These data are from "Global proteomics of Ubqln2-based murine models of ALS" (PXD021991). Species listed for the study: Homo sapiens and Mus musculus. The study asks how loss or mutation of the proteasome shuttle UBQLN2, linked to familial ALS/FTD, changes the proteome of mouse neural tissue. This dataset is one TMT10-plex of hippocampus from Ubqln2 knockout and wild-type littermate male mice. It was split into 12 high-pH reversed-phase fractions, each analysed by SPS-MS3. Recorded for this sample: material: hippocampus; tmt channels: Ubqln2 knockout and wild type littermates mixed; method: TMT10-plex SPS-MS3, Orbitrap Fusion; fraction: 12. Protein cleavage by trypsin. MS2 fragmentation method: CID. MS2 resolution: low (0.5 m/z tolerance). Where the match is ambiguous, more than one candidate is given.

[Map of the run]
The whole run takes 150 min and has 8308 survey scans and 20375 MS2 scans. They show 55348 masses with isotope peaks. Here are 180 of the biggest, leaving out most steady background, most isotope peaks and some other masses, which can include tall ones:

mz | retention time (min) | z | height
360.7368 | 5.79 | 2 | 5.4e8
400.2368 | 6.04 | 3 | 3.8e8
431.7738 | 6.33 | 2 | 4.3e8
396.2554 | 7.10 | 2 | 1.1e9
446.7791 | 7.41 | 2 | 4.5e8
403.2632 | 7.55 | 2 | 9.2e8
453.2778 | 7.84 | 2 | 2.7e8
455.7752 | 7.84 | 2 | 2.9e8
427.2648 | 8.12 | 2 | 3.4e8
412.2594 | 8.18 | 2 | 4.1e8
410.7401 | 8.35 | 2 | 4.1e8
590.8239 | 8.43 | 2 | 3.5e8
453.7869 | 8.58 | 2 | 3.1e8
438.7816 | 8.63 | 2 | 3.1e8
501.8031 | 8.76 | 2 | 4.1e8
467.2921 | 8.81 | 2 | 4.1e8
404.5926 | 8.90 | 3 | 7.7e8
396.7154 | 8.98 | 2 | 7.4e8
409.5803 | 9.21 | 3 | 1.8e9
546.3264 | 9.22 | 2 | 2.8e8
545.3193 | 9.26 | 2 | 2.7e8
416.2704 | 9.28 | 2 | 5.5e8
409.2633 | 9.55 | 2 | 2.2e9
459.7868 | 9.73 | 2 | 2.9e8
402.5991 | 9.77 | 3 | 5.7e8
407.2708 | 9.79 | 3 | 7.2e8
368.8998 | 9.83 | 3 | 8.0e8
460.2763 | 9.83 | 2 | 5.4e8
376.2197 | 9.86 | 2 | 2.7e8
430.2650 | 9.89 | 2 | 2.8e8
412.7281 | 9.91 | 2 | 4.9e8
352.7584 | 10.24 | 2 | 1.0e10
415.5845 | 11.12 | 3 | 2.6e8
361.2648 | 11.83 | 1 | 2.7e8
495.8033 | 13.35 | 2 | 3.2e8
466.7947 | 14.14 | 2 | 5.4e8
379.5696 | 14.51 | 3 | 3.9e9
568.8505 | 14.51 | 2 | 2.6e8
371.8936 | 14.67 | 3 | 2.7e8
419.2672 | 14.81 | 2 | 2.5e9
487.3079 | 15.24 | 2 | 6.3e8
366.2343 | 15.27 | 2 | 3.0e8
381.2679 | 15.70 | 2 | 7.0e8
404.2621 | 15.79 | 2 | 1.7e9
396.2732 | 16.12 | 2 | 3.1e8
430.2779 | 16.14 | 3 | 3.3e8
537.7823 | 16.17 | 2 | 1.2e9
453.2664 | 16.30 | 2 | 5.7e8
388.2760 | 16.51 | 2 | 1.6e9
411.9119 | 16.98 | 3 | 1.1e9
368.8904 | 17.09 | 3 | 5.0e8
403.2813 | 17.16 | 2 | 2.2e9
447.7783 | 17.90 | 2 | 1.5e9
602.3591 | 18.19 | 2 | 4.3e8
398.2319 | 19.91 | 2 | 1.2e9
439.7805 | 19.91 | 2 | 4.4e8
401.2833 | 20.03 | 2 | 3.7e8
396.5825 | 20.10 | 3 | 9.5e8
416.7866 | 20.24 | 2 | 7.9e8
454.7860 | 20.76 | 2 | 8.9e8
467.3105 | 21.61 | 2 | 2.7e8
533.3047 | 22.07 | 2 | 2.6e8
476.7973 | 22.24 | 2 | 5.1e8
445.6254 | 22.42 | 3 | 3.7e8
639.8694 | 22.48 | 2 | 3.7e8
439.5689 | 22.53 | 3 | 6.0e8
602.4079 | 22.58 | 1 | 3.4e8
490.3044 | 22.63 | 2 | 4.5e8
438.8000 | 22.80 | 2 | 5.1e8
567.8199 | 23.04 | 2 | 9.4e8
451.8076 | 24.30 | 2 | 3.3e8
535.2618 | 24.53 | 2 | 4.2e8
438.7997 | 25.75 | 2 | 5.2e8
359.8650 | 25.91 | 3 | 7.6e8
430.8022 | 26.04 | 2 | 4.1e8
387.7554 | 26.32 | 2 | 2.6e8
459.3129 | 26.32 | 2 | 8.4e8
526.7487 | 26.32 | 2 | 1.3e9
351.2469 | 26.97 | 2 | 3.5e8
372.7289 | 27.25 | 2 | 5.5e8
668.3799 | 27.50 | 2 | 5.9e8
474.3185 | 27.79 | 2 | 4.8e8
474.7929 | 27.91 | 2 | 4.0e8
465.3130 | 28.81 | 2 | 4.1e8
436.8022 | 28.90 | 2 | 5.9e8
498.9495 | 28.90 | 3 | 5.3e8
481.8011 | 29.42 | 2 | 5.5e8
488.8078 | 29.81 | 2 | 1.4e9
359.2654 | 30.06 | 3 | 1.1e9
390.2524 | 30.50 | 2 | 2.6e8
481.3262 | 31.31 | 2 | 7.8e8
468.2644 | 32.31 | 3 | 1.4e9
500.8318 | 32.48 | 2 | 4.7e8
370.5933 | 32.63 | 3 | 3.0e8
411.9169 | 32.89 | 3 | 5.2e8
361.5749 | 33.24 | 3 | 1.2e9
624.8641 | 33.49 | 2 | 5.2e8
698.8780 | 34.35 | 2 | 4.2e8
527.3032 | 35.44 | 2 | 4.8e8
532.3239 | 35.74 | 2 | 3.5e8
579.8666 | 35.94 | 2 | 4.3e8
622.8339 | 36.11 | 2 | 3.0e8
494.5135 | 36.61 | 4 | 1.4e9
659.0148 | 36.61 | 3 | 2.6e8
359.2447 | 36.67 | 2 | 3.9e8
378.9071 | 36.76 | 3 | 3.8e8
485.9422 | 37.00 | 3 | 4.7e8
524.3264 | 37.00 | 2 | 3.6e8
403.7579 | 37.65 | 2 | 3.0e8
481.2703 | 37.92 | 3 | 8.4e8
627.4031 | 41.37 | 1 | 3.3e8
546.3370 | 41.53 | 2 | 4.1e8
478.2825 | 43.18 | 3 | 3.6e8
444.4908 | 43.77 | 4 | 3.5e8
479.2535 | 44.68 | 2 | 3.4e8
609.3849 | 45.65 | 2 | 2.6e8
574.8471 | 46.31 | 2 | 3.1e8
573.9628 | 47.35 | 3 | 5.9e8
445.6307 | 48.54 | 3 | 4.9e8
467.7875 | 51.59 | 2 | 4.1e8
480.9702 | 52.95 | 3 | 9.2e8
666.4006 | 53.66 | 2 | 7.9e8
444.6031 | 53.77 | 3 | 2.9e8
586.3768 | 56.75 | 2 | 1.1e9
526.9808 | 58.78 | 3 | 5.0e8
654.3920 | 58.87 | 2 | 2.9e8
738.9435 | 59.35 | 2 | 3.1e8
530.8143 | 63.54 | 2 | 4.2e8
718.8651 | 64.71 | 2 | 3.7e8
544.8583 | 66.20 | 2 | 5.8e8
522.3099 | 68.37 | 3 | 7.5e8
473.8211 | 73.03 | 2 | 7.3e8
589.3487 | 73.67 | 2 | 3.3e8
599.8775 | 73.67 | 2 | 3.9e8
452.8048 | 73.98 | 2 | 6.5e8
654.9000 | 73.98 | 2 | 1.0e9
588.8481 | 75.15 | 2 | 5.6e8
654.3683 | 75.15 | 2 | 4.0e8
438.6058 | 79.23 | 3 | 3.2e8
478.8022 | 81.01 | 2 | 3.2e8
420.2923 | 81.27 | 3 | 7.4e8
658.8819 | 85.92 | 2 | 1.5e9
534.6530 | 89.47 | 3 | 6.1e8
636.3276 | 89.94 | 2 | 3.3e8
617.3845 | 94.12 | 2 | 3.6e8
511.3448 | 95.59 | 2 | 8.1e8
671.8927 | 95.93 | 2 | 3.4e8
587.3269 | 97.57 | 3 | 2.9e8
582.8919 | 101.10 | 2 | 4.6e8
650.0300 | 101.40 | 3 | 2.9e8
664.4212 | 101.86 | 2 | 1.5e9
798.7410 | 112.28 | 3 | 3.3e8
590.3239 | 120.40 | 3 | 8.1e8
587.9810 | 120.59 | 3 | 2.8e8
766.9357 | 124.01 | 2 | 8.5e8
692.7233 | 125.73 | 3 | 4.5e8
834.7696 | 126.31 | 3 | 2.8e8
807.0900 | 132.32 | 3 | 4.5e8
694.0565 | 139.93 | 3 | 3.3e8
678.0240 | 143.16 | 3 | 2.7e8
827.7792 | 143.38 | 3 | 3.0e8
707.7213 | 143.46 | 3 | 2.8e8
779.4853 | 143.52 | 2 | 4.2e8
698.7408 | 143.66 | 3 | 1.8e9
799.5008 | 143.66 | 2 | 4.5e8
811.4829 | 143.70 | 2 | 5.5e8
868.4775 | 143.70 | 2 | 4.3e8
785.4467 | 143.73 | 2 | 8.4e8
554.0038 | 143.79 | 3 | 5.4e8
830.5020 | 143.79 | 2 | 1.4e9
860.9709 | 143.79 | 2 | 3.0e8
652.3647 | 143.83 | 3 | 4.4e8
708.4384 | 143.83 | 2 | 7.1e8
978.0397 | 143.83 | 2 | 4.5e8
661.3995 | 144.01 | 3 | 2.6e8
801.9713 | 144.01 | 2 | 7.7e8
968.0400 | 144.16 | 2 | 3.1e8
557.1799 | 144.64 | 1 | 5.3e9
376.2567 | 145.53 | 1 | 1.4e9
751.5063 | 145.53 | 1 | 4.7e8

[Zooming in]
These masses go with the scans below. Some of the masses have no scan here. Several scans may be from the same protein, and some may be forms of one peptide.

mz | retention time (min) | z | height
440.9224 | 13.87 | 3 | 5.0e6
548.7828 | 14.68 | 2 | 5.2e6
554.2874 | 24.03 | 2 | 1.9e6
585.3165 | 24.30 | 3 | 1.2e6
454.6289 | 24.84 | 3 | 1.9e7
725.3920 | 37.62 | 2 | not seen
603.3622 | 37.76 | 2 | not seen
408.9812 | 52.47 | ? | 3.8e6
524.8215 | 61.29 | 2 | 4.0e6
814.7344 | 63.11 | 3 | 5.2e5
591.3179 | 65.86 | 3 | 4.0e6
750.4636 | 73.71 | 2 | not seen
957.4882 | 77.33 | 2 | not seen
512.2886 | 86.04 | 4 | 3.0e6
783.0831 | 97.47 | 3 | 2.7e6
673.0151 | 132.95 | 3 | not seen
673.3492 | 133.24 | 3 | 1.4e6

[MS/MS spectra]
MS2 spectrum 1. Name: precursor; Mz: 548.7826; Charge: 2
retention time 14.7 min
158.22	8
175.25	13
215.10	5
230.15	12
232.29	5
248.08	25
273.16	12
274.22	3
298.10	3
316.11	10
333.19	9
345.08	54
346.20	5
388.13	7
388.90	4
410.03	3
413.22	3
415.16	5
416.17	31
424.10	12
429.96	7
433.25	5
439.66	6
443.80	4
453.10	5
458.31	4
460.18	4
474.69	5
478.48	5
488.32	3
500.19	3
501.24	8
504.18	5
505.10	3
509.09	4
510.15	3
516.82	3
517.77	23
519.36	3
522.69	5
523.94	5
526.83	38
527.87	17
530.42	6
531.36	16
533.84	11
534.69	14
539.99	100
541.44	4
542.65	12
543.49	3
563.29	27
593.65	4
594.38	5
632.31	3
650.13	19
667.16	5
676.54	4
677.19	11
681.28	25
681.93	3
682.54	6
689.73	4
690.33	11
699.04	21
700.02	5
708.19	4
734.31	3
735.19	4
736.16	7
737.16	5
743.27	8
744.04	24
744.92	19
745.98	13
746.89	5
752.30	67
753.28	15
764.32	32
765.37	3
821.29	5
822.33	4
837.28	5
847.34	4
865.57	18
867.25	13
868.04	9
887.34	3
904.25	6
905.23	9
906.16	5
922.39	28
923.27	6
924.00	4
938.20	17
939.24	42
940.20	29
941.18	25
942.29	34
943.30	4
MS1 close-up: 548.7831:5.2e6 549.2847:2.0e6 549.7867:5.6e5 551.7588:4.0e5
Match: [TMT6plex]-DAFSNTGR (confident)
From: Translation initiation factor IF-3, mitochondrial (Mtif3, Q9CZD5)
Labelled peaks:
ion	m/z
y3 +TGR	333.19
y6 +FSN	681.28
y7 +A	752.30
b1 +[TMT6plex]-D	345.08
b2 +A	416.17
b3 +F	563.29
b5 +SN	764.32
b7 +TG	922.39
y3-NH3	316.11
y7-H2O	734.31
b4-H2O	632.31
b6-H2O	847.34
a2	388.13
precursor-H2O 2+	539.99
y7 M+1	753.28
b5 M+1	765.37
b7 M+1	923.27

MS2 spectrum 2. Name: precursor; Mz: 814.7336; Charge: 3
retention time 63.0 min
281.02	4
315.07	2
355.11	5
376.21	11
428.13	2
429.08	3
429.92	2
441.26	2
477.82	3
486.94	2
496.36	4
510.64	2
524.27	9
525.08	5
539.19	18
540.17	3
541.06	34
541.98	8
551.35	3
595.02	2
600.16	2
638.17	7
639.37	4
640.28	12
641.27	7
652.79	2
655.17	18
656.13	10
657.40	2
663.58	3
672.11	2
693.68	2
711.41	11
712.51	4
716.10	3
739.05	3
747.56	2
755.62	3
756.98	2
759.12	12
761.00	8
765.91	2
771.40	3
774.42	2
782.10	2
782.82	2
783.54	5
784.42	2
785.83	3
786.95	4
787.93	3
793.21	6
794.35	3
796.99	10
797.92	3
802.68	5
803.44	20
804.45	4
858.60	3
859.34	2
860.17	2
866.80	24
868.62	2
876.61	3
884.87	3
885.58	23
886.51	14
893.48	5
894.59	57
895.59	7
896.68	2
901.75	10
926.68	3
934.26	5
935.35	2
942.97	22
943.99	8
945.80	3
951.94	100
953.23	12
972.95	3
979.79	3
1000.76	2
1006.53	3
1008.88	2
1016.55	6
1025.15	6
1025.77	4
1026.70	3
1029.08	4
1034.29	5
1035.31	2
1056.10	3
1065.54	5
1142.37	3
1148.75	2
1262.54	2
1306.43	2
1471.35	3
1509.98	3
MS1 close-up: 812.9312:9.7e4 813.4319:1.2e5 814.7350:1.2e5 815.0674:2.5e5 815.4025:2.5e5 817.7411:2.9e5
Match: NAQNINPSSSQNSQNFATYK[TMT6plex] (confident)
From: Glutamate receptor 2 (Gria2, P23819)
Labelled peaks:
ion	m/z
y1 +K[TMT6plex]	376.21
y2 +Y	539.19
y3 +T	640.28
y4 +A	711.41
y11 2+	759.12
y14 2+ +PSS	894.59
y15 2+ +N	951.94
b4	428.13
b5 +I	541.06
b6 +N	655.17
b16 2+	866.80
b17 2+ +A	901.75
y14-H2O 2+	885.58
b6-NH3	638.17
y2 M+1	540.17
b5 M+1	541.98
b6 M+1	656.13
y4 M+1	712.51

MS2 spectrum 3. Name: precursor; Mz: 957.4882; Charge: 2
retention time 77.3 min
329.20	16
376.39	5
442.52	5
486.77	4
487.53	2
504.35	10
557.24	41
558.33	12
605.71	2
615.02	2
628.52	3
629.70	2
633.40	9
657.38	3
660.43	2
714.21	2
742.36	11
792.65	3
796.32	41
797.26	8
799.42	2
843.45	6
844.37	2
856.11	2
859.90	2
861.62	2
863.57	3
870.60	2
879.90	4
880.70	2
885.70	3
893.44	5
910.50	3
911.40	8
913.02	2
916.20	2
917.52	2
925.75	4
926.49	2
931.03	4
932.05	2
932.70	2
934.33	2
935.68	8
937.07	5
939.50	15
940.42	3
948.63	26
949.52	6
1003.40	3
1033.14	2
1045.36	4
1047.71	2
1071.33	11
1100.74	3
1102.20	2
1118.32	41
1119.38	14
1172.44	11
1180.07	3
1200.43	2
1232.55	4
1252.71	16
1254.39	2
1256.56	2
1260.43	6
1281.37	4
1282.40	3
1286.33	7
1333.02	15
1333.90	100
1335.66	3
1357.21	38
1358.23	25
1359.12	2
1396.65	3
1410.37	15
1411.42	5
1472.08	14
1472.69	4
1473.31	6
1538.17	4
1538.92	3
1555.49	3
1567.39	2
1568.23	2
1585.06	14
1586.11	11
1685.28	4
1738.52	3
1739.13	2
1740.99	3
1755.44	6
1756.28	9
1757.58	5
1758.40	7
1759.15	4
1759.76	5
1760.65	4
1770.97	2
Match: [TMT6plex]-VLDANTC[Carbamidomethyl]DYEQK[TMT6plex] (confident)
From: Serine/threonine-protein kinase MARK1 (Mark1, Q8VHJ5)
Labelled peaks:
ion	m/z
y2 +QK[TMT6plex]	504.35
y3 +E	633.40
y4 +Y	796.32
y5 +D	911.40
y6 +C[Carbamidomethyl]	1071.33
y7 +T	1172.44
y9 +AN	1357.21
y10 +D	1472.69
b1 +[TMT6plex]-V	329.20
b3 +LD	557.24
b5 +AN	742.36
b6 +T	843.45
b7 +C[Carbamidomethyl]	1003.40
b8 +D	1118.32
b9 +Y	1281.37
b10 +E	1410.37
y5-H2O	893.44
precursor-H2O 2+	948.63
b3 M+1	558.33
y4 M+1	797.26
b6 M+1	844.37
b8 M+1	1119.38
b9 M+1	1282.40
y9 M+1	1358.23
b10 M+1	1411.42

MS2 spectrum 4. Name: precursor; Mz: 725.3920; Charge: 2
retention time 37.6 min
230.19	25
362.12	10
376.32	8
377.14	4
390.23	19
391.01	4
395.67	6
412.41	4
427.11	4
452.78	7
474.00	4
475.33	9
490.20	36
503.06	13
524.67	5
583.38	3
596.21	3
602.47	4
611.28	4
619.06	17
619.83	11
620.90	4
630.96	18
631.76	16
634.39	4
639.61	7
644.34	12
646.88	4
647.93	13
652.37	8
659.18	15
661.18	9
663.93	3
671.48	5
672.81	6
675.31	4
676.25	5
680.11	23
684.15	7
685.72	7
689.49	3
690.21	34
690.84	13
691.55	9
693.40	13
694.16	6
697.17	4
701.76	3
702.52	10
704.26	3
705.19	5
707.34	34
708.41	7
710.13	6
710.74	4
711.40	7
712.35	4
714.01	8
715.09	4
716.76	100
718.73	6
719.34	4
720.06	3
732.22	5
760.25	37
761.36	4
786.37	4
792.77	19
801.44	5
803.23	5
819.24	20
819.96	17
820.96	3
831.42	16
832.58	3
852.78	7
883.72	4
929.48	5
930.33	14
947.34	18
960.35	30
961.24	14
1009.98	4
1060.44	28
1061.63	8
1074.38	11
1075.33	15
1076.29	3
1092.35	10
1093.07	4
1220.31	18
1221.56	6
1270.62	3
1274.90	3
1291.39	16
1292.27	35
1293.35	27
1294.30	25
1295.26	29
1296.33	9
Match: [TMT6plex]-C[Carbamidomethyl]LQEAENK[TMT6plex] (confident)
From: Myosin phosphatase Rho-interacting protein (Mprip, Q5SWZ5)
Labelled peaks:
ion	m/z
y1 +K[TMT6plex]	376.32
y2 +N	490.20
y3 +E	619.06
y4 +A	690.21
y5 +E	819.24
y6 +Q	947.34
y7 +L	1060.44
b1 +[TMT6plex]-C[Carbamidomethyl]	390.23
b2 +L	503.06
b4 +QE	760.25
b5 +A	831.42
b6 +E	960.35
b7 +N	1074.38
y5-H2O	801.44
y6-H2O	929.48
y6-NH3	930.33
a1	362.12
a2	475.33
b4 M+1	761.36
b5 M+1	832.58
b6 M+1	961.24
y7 M+1	1061.63

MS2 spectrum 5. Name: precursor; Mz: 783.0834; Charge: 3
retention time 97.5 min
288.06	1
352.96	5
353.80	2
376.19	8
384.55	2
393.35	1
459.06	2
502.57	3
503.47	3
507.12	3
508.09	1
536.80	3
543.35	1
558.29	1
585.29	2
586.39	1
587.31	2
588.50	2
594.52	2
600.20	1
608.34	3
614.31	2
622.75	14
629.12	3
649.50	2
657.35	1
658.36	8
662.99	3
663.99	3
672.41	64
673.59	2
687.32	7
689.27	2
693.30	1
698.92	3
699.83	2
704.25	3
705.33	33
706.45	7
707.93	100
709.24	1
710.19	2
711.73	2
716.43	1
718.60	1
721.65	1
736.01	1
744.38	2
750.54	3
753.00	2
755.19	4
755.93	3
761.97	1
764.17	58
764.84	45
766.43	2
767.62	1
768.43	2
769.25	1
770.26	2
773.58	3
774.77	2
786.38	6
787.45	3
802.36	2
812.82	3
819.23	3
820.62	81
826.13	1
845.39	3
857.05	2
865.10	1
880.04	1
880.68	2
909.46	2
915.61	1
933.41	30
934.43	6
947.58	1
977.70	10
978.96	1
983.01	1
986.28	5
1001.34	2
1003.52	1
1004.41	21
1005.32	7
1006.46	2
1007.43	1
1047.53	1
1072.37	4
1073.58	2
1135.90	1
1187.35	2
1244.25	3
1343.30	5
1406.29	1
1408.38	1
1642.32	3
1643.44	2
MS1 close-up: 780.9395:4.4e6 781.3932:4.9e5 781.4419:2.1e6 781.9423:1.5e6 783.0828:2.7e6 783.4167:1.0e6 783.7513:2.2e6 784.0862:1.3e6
Match: [TMT6plex]-GQGAGSVSQAN[Deamidated]GVAIDPTMK[TMT6plex] (probable)
From: Nitric oxide synthase 1 (Nos1, Q9Z0J4)
Labelled peaks:
ion	m/z
y1 +K[TMT6plex]	376.19
y2 +M	507.12
y3 +T	608.34
y4 +P	705.33
y6 +ID	933.41
y7 +A	1004.41
b7	786.38
b10 +SQA	1072.37
b10 2+	536.80
b12 2+ +N[Deamidated]G	622.75
b13 2+ +V	672.41
b14 2+ +A	707.93
b15 2+ +I	764.17
y5-H2O	802.36
b11-H2O 2+	585.29
b14-H2O 2+	698.92
b16-H2O 2+	812.82
b19-H2O 2+	977.70
a8	845.39
y4 M+1	706.45
b7 M+1	787.45
y6 M+1	934.43
y7 M+1	1005.32

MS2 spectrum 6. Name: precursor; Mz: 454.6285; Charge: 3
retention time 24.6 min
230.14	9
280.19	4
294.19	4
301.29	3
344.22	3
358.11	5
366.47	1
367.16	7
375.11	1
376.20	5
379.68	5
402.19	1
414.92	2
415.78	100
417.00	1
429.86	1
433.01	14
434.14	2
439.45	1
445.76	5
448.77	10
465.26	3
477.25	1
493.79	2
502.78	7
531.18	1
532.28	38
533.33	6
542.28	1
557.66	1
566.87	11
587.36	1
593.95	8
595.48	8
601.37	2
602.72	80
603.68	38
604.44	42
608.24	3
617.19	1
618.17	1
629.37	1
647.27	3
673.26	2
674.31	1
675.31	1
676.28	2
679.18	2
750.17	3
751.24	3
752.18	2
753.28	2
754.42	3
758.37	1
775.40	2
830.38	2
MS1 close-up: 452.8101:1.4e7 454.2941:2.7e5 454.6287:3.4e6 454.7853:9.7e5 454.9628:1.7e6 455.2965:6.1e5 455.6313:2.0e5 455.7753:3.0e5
Match: [TMT6plex]-GM[Oxidation]VALLRK[TMT6plex] (possible)
From: Serine/threonine-protein kinase 32B (STK32B, Q9NY57, Homo sapiens), if the peptide is right
Labelled peaks:
ion	m/z
y1 +K[TMT6plex]	376.20
y2 +R	532.28
y4 2+ +LL	379.68
b4	604.44
b6 +LL	830.38
b7 2+ +R	493.79
b6 2+ or y5 2+	415.78
precursor-H2O 3+	448.77

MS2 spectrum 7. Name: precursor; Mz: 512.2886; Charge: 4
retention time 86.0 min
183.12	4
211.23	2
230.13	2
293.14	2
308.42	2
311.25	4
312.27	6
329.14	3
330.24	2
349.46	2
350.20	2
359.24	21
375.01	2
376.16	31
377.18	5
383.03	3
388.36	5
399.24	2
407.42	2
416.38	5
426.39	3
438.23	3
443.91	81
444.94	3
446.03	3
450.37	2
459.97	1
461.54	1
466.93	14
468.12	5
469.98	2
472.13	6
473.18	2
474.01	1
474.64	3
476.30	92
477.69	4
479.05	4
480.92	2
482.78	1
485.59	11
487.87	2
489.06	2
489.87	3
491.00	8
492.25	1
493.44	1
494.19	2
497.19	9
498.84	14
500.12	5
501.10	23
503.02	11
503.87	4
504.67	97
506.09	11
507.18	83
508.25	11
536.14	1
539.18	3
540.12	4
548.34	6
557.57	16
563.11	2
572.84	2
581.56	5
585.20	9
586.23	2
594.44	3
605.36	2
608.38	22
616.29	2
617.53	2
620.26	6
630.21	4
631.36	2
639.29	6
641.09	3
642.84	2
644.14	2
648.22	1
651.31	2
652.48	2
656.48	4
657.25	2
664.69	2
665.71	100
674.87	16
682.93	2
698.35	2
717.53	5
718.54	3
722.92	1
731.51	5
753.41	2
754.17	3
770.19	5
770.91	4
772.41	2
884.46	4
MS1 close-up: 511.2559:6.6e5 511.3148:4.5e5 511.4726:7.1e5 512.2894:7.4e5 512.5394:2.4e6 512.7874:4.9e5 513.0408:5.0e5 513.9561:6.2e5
Match: [TMT6plex]-NQLLADHGHNPLMK[TMT6plex] (confident)
From: Dedicator of cytokinesis protein 9 (Dock9, Q8BIK4)
Labelled peaks:
ion	m/z
y1 +K[TMT6plex]	376.16
y2 +M	507.18
y3 +L	620.26
y4 2+ +P	359.24
y9 2+	639.29
y10 2+ +A	674.87
b2 +[TMT6plex]-NQ	472.13
b3 +L	585.20
b4 +L	698.35
b6 +AD	884.46
b9 2+ +HGH	608.38
b10 2+ +N	665.71
b10 3+	443.91
b11 3+ +P	476.30
b13 3+ +LM	557.57
y1 M+1	377.18
b2 M+1	473.18
y2 M+1	508.25
b3 M+1	586.23

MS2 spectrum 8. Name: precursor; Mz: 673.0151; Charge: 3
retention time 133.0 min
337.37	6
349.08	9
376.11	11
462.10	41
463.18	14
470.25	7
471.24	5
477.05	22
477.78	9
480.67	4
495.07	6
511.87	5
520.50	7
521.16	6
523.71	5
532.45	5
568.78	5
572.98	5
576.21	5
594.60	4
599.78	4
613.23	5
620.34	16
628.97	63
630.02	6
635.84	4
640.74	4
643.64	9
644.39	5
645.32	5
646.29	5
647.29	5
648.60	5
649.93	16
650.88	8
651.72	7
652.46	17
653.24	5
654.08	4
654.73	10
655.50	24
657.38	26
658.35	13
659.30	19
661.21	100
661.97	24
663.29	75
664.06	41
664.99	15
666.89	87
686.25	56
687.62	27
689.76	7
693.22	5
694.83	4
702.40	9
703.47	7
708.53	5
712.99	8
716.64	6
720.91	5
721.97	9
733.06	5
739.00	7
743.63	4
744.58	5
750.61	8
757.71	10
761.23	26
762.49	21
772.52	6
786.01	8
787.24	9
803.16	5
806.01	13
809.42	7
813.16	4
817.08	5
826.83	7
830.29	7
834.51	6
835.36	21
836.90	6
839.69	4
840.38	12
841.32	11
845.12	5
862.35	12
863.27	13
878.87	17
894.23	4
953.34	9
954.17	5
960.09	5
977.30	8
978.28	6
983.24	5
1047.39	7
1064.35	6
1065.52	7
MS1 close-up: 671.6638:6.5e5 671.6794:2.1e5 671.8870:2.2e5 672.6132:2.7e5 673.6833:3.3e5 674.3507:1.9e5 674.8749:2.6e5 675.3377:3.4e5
Match: [TMT6plex]-IDDIPGLSDTSPDLSSR (confident)
From: Solute carrier family 12 member 6 (Slc12a6, Q924N4)
Labelled peaks:
ion	m/z
y3 +SSR	349.08
y4 +L	462.10
y7 +SPD	761.23
y8 +T	862.35
y9 +D	977.30
y10 +S	1064.35
b4	686.25
b6 +PG	840.38
b7 +L	953.34
b10 2+ +SDT	628.97
b14 2+	835.36
b15 2+ +S	878.87
b11-H2O 2+	663.29
y4 M+1	463.18
b7 M+1	954.17
y9 M+1	978.28

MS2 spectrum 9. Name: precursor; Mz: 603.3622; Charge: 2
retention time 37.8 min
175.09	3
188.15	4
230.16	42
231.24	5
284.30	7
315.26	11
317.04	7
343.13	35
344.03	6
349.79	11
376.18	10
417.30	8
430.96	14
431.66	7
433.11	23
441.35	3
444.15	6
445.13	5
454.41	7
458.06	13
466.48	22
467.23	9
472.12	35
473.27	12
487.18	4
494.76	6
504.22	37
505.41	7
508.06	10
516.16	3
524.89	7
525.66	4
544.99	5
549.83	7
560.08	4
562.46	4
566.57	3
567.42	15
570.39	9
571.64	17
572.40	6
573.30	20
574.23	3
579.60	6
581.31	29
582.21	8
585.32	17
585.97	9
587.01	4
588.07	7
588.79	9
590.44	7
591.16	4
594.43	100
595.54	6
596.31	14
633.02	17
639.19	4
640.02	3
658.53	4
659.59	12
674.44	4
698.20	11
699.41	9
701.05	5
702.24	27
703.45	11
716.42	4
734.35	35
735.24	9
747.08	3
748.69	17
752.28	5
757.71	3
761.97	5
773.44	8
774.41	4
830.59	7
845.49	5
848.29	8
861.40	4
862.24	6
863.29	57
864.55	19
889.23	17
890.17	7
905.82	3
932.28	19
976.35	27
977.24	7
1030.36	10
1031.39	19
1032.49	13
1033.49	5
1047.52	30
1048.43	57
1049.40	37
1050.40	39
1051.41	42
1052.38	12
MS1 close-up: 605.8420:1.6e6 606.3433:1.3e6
Match: [TMT6plex]-IETEAGK[TMT6plex] (confident)
From: CUB and sushi domain-containing protein 1 (Csmd1, Q923L3)
Labelled peaks:
ion	m/z
y1 +K[TMT6plex]	376.18
y2 +G	433.11
y3 +A	504.22
y4 +E	633.02
y5 +T	734.35
y6 +E	863.29
b1 +[TMT6plex]-I	343.13
b2 +E	472.12
b3 +T	573.30
b4 +E	702.24
b5 +A	773.44
y3-NH3	487.18
a1	315.26
a2	444.15
precursor-H2O 2+	594.43
b2 M+1	473.27
y3 M+1	505.41
b3 M+1	574.23
y5 M+1	735.24
b5 M+1	774.41

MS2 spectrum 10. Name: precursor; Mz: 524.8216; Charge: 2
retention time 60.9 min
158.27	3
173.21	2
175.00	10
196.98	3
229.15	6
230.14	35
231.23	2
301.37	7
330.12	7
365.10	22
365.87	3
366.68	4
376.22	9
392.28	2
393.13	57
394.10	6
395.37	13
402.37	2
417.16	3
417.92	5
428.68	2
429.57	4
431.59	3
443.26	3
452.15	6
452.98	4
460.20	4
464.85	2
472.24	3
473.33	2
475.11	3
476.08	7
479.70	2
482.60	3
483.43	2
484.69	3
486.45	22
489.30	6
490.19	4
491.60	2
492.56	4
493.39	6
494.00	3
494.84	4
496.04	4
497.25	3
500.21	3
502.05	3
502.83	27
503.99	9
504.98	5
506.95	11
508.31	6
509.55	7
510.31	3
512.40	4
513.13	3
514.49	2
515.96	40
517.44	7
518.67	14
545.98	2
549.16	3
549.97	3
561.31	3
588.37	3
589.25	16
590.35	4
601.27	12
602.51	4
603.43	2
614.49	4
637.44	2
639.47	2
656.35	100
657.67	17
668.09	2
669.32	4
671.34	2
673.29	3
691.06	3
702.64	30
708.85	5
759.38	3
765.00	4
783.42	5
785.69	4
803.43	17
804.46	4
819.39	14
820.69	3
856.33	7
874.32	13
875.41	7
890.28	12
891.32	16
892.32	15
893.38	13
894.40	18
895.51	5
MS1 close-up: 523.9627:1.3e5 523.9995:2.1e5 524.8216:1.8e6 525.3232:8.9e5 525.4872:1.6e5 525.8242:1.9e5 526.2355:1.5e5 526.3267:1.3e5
Match: [TMT6plex]-YPVLTAR (possible); else [TMT6plex]-YPVITAR (possible)
The I/L forms fit the peaks equally well.
From: Hyaluronan and proteoglycan link protein 2 (Hapln2, Q9ESM3) (or a close relative)
Labelled peaks (best match):
ion	m/z
y1 +R	175.00
y4 +LTA	460.20
y6 +PV	656.35
b1 +[TMT6plex]-Y	393.13
b3 +PV	589.25
b5 +LT	803.43
b6 +A	874.32
y3-NH3	330.12
b2-H2O	472.24
a1	365.10
a3	561.31
precursor-H2O 2+	515.96
b1 M+1	394.10
b3 M+1	590.35
b5 M+1	804.46
b6 M+1	875.41

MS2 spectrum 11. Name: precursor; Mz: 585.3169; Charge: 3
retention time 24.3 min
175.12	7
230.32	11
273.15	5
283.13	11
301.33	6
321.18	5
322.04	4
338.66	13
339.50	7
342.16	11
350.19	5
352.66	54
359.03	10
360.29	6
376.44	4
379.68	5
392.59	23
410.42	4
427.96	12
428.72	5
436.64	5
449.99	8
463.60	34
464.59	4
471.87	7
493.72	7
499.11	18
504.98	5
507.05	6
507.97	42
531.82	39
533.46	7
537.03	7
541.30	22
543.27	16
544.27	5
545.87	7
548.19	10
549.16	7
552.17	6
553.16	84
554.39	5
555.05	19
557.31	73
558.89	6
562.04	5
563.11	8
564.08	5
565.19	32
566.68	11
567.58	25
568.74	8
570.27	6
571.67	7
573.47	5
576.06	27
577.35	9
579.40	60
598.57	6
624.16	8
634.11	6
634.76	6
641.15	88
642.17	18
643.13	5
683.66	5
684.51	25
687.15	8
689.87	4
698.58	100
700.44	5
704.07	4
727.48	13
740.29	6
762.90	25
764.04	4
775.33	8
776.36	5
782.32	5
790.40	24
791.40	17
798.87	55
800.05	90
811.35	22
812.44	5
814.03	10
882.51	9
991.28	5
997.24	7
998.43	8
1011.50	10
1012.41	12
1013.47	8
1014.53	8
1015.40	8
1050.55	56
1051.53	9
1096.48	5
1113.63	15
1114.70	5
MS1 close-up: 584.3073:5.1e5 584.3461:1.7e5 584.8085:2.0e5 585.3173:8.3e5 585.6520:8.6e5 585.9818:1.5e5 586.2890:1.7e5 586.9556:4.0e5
Match: [TMT6plex]-ASC[Carbamidomethyl]RPAAAVPGQPSR (confident)
From: Rho guanine nucleotide exchange factor 17 (Arhgef17, Q80U35)
Labelled peaks:
ion	m/z
y1 +R	175.12
y3 +PS	359.03
y6 +PGQ	641.15
y7 +V	740.29
y8 +A	811.35
y9 +A	882.51
y11 +PA	1050.55
y14 2+ +SC[Carbamidomethyl]R	727.48
b1 +[TMT6plex]-A	301.33
b3 +SC[Carbamidomethyl]	548.19
b4 2+ +R	352.66
b8	1014.53
b8 2+	507.97
b9 +V	1113.63
b9 2+	557.31
b12 2+ +PGQ	698.58
b14 2+ +PS	790.40
y3-NH3	342.16
y6-NH3	624.16
precursor-H2O 3+	579.40
y6 M+1	642.17
y8 M+1	812.44
y11 M+1	1051.53
b9 M+1	1114.70

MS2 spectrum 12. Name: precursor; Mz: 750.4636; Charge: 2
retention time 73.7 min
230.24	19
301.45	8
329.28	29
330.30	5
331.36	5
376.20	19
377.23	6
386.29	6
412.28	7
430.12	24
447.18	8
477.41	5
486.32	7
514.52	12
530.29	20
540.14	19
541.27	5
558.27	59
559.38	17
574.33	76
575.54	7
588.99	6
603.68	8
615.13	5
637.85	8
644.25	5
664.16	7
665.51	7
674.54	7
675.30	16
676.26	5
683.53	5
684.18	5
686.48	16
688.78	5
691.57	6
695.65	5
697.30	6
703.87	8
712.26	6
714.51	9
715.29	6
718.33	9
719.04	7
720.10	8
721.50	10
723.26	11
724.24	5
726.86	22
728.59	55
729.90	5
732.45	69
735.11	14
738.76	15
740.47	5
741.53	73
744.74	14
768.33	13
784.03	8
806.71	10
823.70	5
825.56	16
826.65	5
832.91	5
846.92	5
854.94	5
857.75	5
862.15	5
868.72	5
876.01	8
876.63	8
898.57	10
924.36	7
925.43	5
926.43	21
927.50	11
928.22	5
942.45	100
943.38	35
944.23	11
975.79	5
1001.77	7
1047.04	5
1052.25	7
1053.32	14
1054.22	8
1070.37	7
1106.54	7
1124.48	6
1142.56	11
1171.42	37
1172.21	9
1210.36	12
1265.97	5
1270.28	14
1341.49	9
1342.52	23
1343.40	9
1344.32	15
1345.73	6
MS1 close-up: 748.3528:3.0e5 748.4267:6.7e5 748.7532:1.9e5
Match: [TMT6plex]-VTQPLGTPTK[TMT6plex] (confident)
From: Nitric oxide synthase 1 (Nos1, Q9Z0J4)
Labelled peaks:
ion	m/z
y1 +K[TMT6plex]	376.20
y2 +T	477.41
y3 +P	574.33
y4 +T	675.30
y5 +G	732.45
y7 +PL	942.45
y9 +TQ	1171.42
b1 +[TMT6plex]-V	329.28
b2 +T	430.12
b3 +Q	558.27
b5 +PL	768.33
b6 +G	825.56
b7 +T	926.43
b9 +PT	1124.48
b2-H2O	412.28
b3-H2O	540.14
b9-H2O	1106.54
a3	530.29
precursor-H2O 2+	741.53
y1 M+1	377.23
b3 M+1	559.38
y4 M+1	676.26
b6 M+1	826.65
b7 M+1	927.50
y7 M+1	943.38

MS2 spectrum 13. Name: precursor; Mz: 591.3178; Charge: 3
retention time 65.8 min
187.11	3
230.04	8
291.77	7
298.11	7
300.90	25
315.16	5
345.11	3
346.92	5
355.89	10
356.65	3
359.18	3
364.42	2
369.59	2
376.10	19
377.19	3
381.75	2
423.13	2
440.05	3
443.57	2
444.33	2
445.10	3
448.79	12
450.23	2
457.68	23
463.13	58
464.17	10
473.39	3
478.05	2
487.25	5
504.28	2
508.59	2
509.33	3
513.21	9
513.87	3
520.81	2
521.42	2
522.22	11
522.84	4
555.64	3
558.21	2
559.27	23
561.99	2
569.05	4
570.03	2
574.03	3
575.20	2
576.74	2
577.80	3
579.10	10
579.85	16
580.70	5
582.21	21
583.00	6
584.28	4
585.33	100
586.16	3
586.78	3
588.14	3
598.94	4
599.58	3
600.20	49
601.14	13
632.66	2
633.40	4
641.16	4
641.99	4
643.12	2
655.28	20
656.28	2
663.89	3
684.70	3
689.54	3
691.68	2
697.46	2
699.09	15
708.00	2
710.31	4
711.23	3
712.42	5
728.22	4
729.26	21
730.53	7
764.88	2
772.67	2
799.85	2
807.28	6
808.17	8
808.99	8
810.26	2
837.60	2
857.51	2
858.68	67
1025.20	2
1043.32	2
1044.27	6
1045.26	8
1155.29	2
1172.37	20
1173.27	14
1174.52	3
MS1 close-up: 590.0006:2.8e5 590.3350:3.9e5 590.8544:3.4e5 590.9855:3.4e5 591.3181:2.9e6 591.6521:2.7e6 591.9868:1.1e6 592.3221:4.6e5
Match: [TMT6plex]-EQLEEWQHSK[TMT6plex] (confident)
From: Myosin phosphatase Rho-interacting protein (Mprip, Q5SWZ5)
Labelled peaks:
ion	m/z
y1 +K[TMT6plex]	376.10
y2 +S	463.13
y4 +QH	728.22
y5 2+ +W	457.68
y6 2+ +E	522.22
b2 +[TMT6plex]-EQ	487.25
b4 +LE	729.26
b6 +EW	1044.27
b8 2+ +QH	655.28
y4-H2O	710.31
y5-H2O 2+	448.79
y6-H2O 2+	513.21
b3-H2O or y3-H2O	582.21
y3 or b3	600.20
y7 or b7	1172.37
precursor-H2O 3+	585.33
y1 M+1	377.19
y2 M+1	464.17

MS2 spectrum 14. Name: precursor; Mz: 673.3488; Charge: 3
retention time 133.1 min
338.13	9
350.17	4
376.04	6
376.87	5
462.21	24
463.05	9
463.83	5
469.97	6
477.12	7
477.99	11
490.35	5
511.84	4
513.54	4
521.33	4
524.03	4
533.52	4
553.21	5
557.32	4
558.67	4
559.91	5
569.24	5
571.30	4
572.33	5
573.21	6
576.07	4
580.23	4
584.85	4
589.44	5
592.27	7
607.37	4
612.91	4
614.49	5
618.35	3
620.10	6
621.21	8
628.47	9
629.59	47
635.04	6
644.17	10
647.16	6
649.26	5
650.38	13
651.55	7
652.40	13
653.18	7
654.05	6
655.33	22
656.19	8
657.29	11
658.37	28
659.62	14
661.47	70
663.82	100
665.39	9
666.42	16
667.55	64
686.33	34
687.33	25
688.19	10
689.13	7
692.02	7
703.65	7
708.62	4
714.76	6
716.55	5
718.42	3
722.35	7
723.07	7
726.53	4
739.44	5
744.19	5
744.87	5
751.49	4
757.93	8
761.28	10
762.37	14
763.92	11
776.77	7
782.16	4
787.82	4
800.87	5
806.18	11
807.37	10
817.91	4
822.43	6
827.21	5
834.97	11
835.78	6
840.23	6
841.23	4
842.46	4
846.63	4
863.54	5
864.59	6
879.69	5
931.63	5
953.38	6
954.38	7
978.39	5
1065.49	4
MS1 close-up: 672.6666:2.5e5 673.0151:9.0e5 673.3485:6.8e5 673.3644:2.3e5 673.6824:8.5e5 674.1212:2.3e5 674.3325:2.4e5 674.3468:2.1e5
Match: no confident match

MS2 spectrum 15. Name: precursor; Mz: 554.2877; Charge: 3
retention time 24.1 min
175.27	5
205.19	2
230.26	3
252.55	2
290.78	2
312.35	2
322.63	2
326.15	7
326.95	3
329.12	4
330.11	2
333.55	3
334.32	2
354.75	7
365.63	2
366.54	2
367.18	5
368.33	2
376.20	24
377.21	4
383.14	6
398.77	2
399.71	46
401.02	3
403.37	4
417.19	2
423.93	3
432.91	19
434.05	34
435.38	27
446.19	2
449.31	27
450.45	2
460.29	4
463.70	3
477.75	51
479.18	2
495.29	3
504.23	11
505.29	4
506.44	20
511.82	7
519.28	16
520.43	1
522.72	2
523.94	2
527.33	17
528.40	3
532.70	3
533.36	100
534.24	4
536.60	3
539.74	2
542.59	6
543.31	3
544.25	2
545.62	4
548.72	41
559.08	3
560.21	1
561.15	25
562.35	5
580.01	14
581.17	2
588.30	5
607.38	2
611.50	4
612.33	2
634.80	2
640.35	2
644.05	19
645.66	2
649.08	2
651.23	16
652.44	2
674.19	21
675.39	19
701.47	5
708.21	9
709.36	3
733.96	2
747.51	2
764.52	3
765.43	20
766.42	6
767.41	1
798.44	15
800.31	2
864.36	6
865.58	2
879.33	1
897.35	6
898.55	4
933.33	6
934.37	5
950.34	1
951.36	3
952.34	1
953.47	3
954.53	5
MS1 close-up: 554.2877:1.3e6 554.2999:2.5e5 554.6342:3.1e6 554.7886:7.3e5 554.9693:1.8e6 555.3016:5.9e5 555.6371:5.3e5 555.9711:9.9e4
Match: not identified

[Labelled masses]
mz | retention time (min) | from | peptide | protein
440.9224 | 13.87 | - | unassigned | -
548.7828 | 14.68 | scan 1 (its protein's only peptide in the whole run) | [TMT6plex]-DAFSNTGR | Mtif3 (rests on one peptide)
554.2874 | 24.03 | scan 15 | unassigned | -
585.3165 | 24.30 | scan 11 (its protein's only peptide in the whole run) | [TMT6plex]-ASC[Carbamidomethyl]RPAAAVPGQPSR | Arhgef17 (rests on one peptide)
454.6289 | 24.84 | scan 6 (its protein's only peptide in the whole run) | [TMT6plex]-GM[Oxidation]VALLRK[TMT6plex] (only a guess) | STK32B, if the peptide is right (rests on one peptide)
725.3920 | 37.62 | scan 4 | [TMT6plex]-C[Carbamidomethyl]LQEAENK[TMT6plex] | Mprip
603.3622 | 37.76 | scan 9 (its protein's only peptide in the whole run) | [TMT6plex]-IETEAGK[TMT6plex] | Csmd1 (rests on one peptide)
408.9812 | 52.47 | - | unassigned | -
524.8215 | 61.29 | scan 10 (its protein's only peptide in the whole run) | [TMT6plex]-YPVLTAR (I or L uncertain) | Hapln2 (or a close relative) (rests on one peptide)
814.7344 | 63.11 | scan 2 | NAQNINPSSSQNSQNFATYK[TMT6plex] | Gria2
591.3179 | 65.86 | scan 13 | [TMT6plex]-EQLEEWQHSK[TMT6plex] | Mprip
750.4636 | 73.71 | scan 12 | [TMT6plex]-VTQPLGTPTK[TMT6plex] | Nos1
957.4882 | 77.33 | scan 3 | [TMT6plex]-VLDANTC[Carbamidomethyl]DYEQK[TMT6plex] | Mark1
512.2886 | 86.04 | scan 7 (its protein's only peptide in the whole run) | [TMT6plex]-NQLLADHGHNPLMK[TMT6plex] | Dock9 (rests on one peptide)
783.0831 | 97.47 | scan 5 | [TMT6plex]-GQGAGSVSQAN[Deamidated]GVAIDPTMK[TMT6plex] | Nos1
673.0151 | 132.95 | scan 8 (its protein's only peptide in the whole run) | [TMT6plex]-IDDIPGLSDTSPDLSSR | Slc12a6 (rests on one peptide)
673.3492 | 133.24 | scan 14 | unassigned | -

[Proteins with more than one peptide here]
- Scans 4 and 13: 2 peptides of Myosin phosphatase Rho-interacting protein (Mprip, Q5SWZ5). These scans cover residues 781-790 and 1772-1779 of its 2269 residues.
- Scans 5 and 12: 2 peptides of Nitric oxide synthase 1 (Nos1, Q9Z0J4). These scans cover residues 122-131 and 166-185 of its 1429 residues.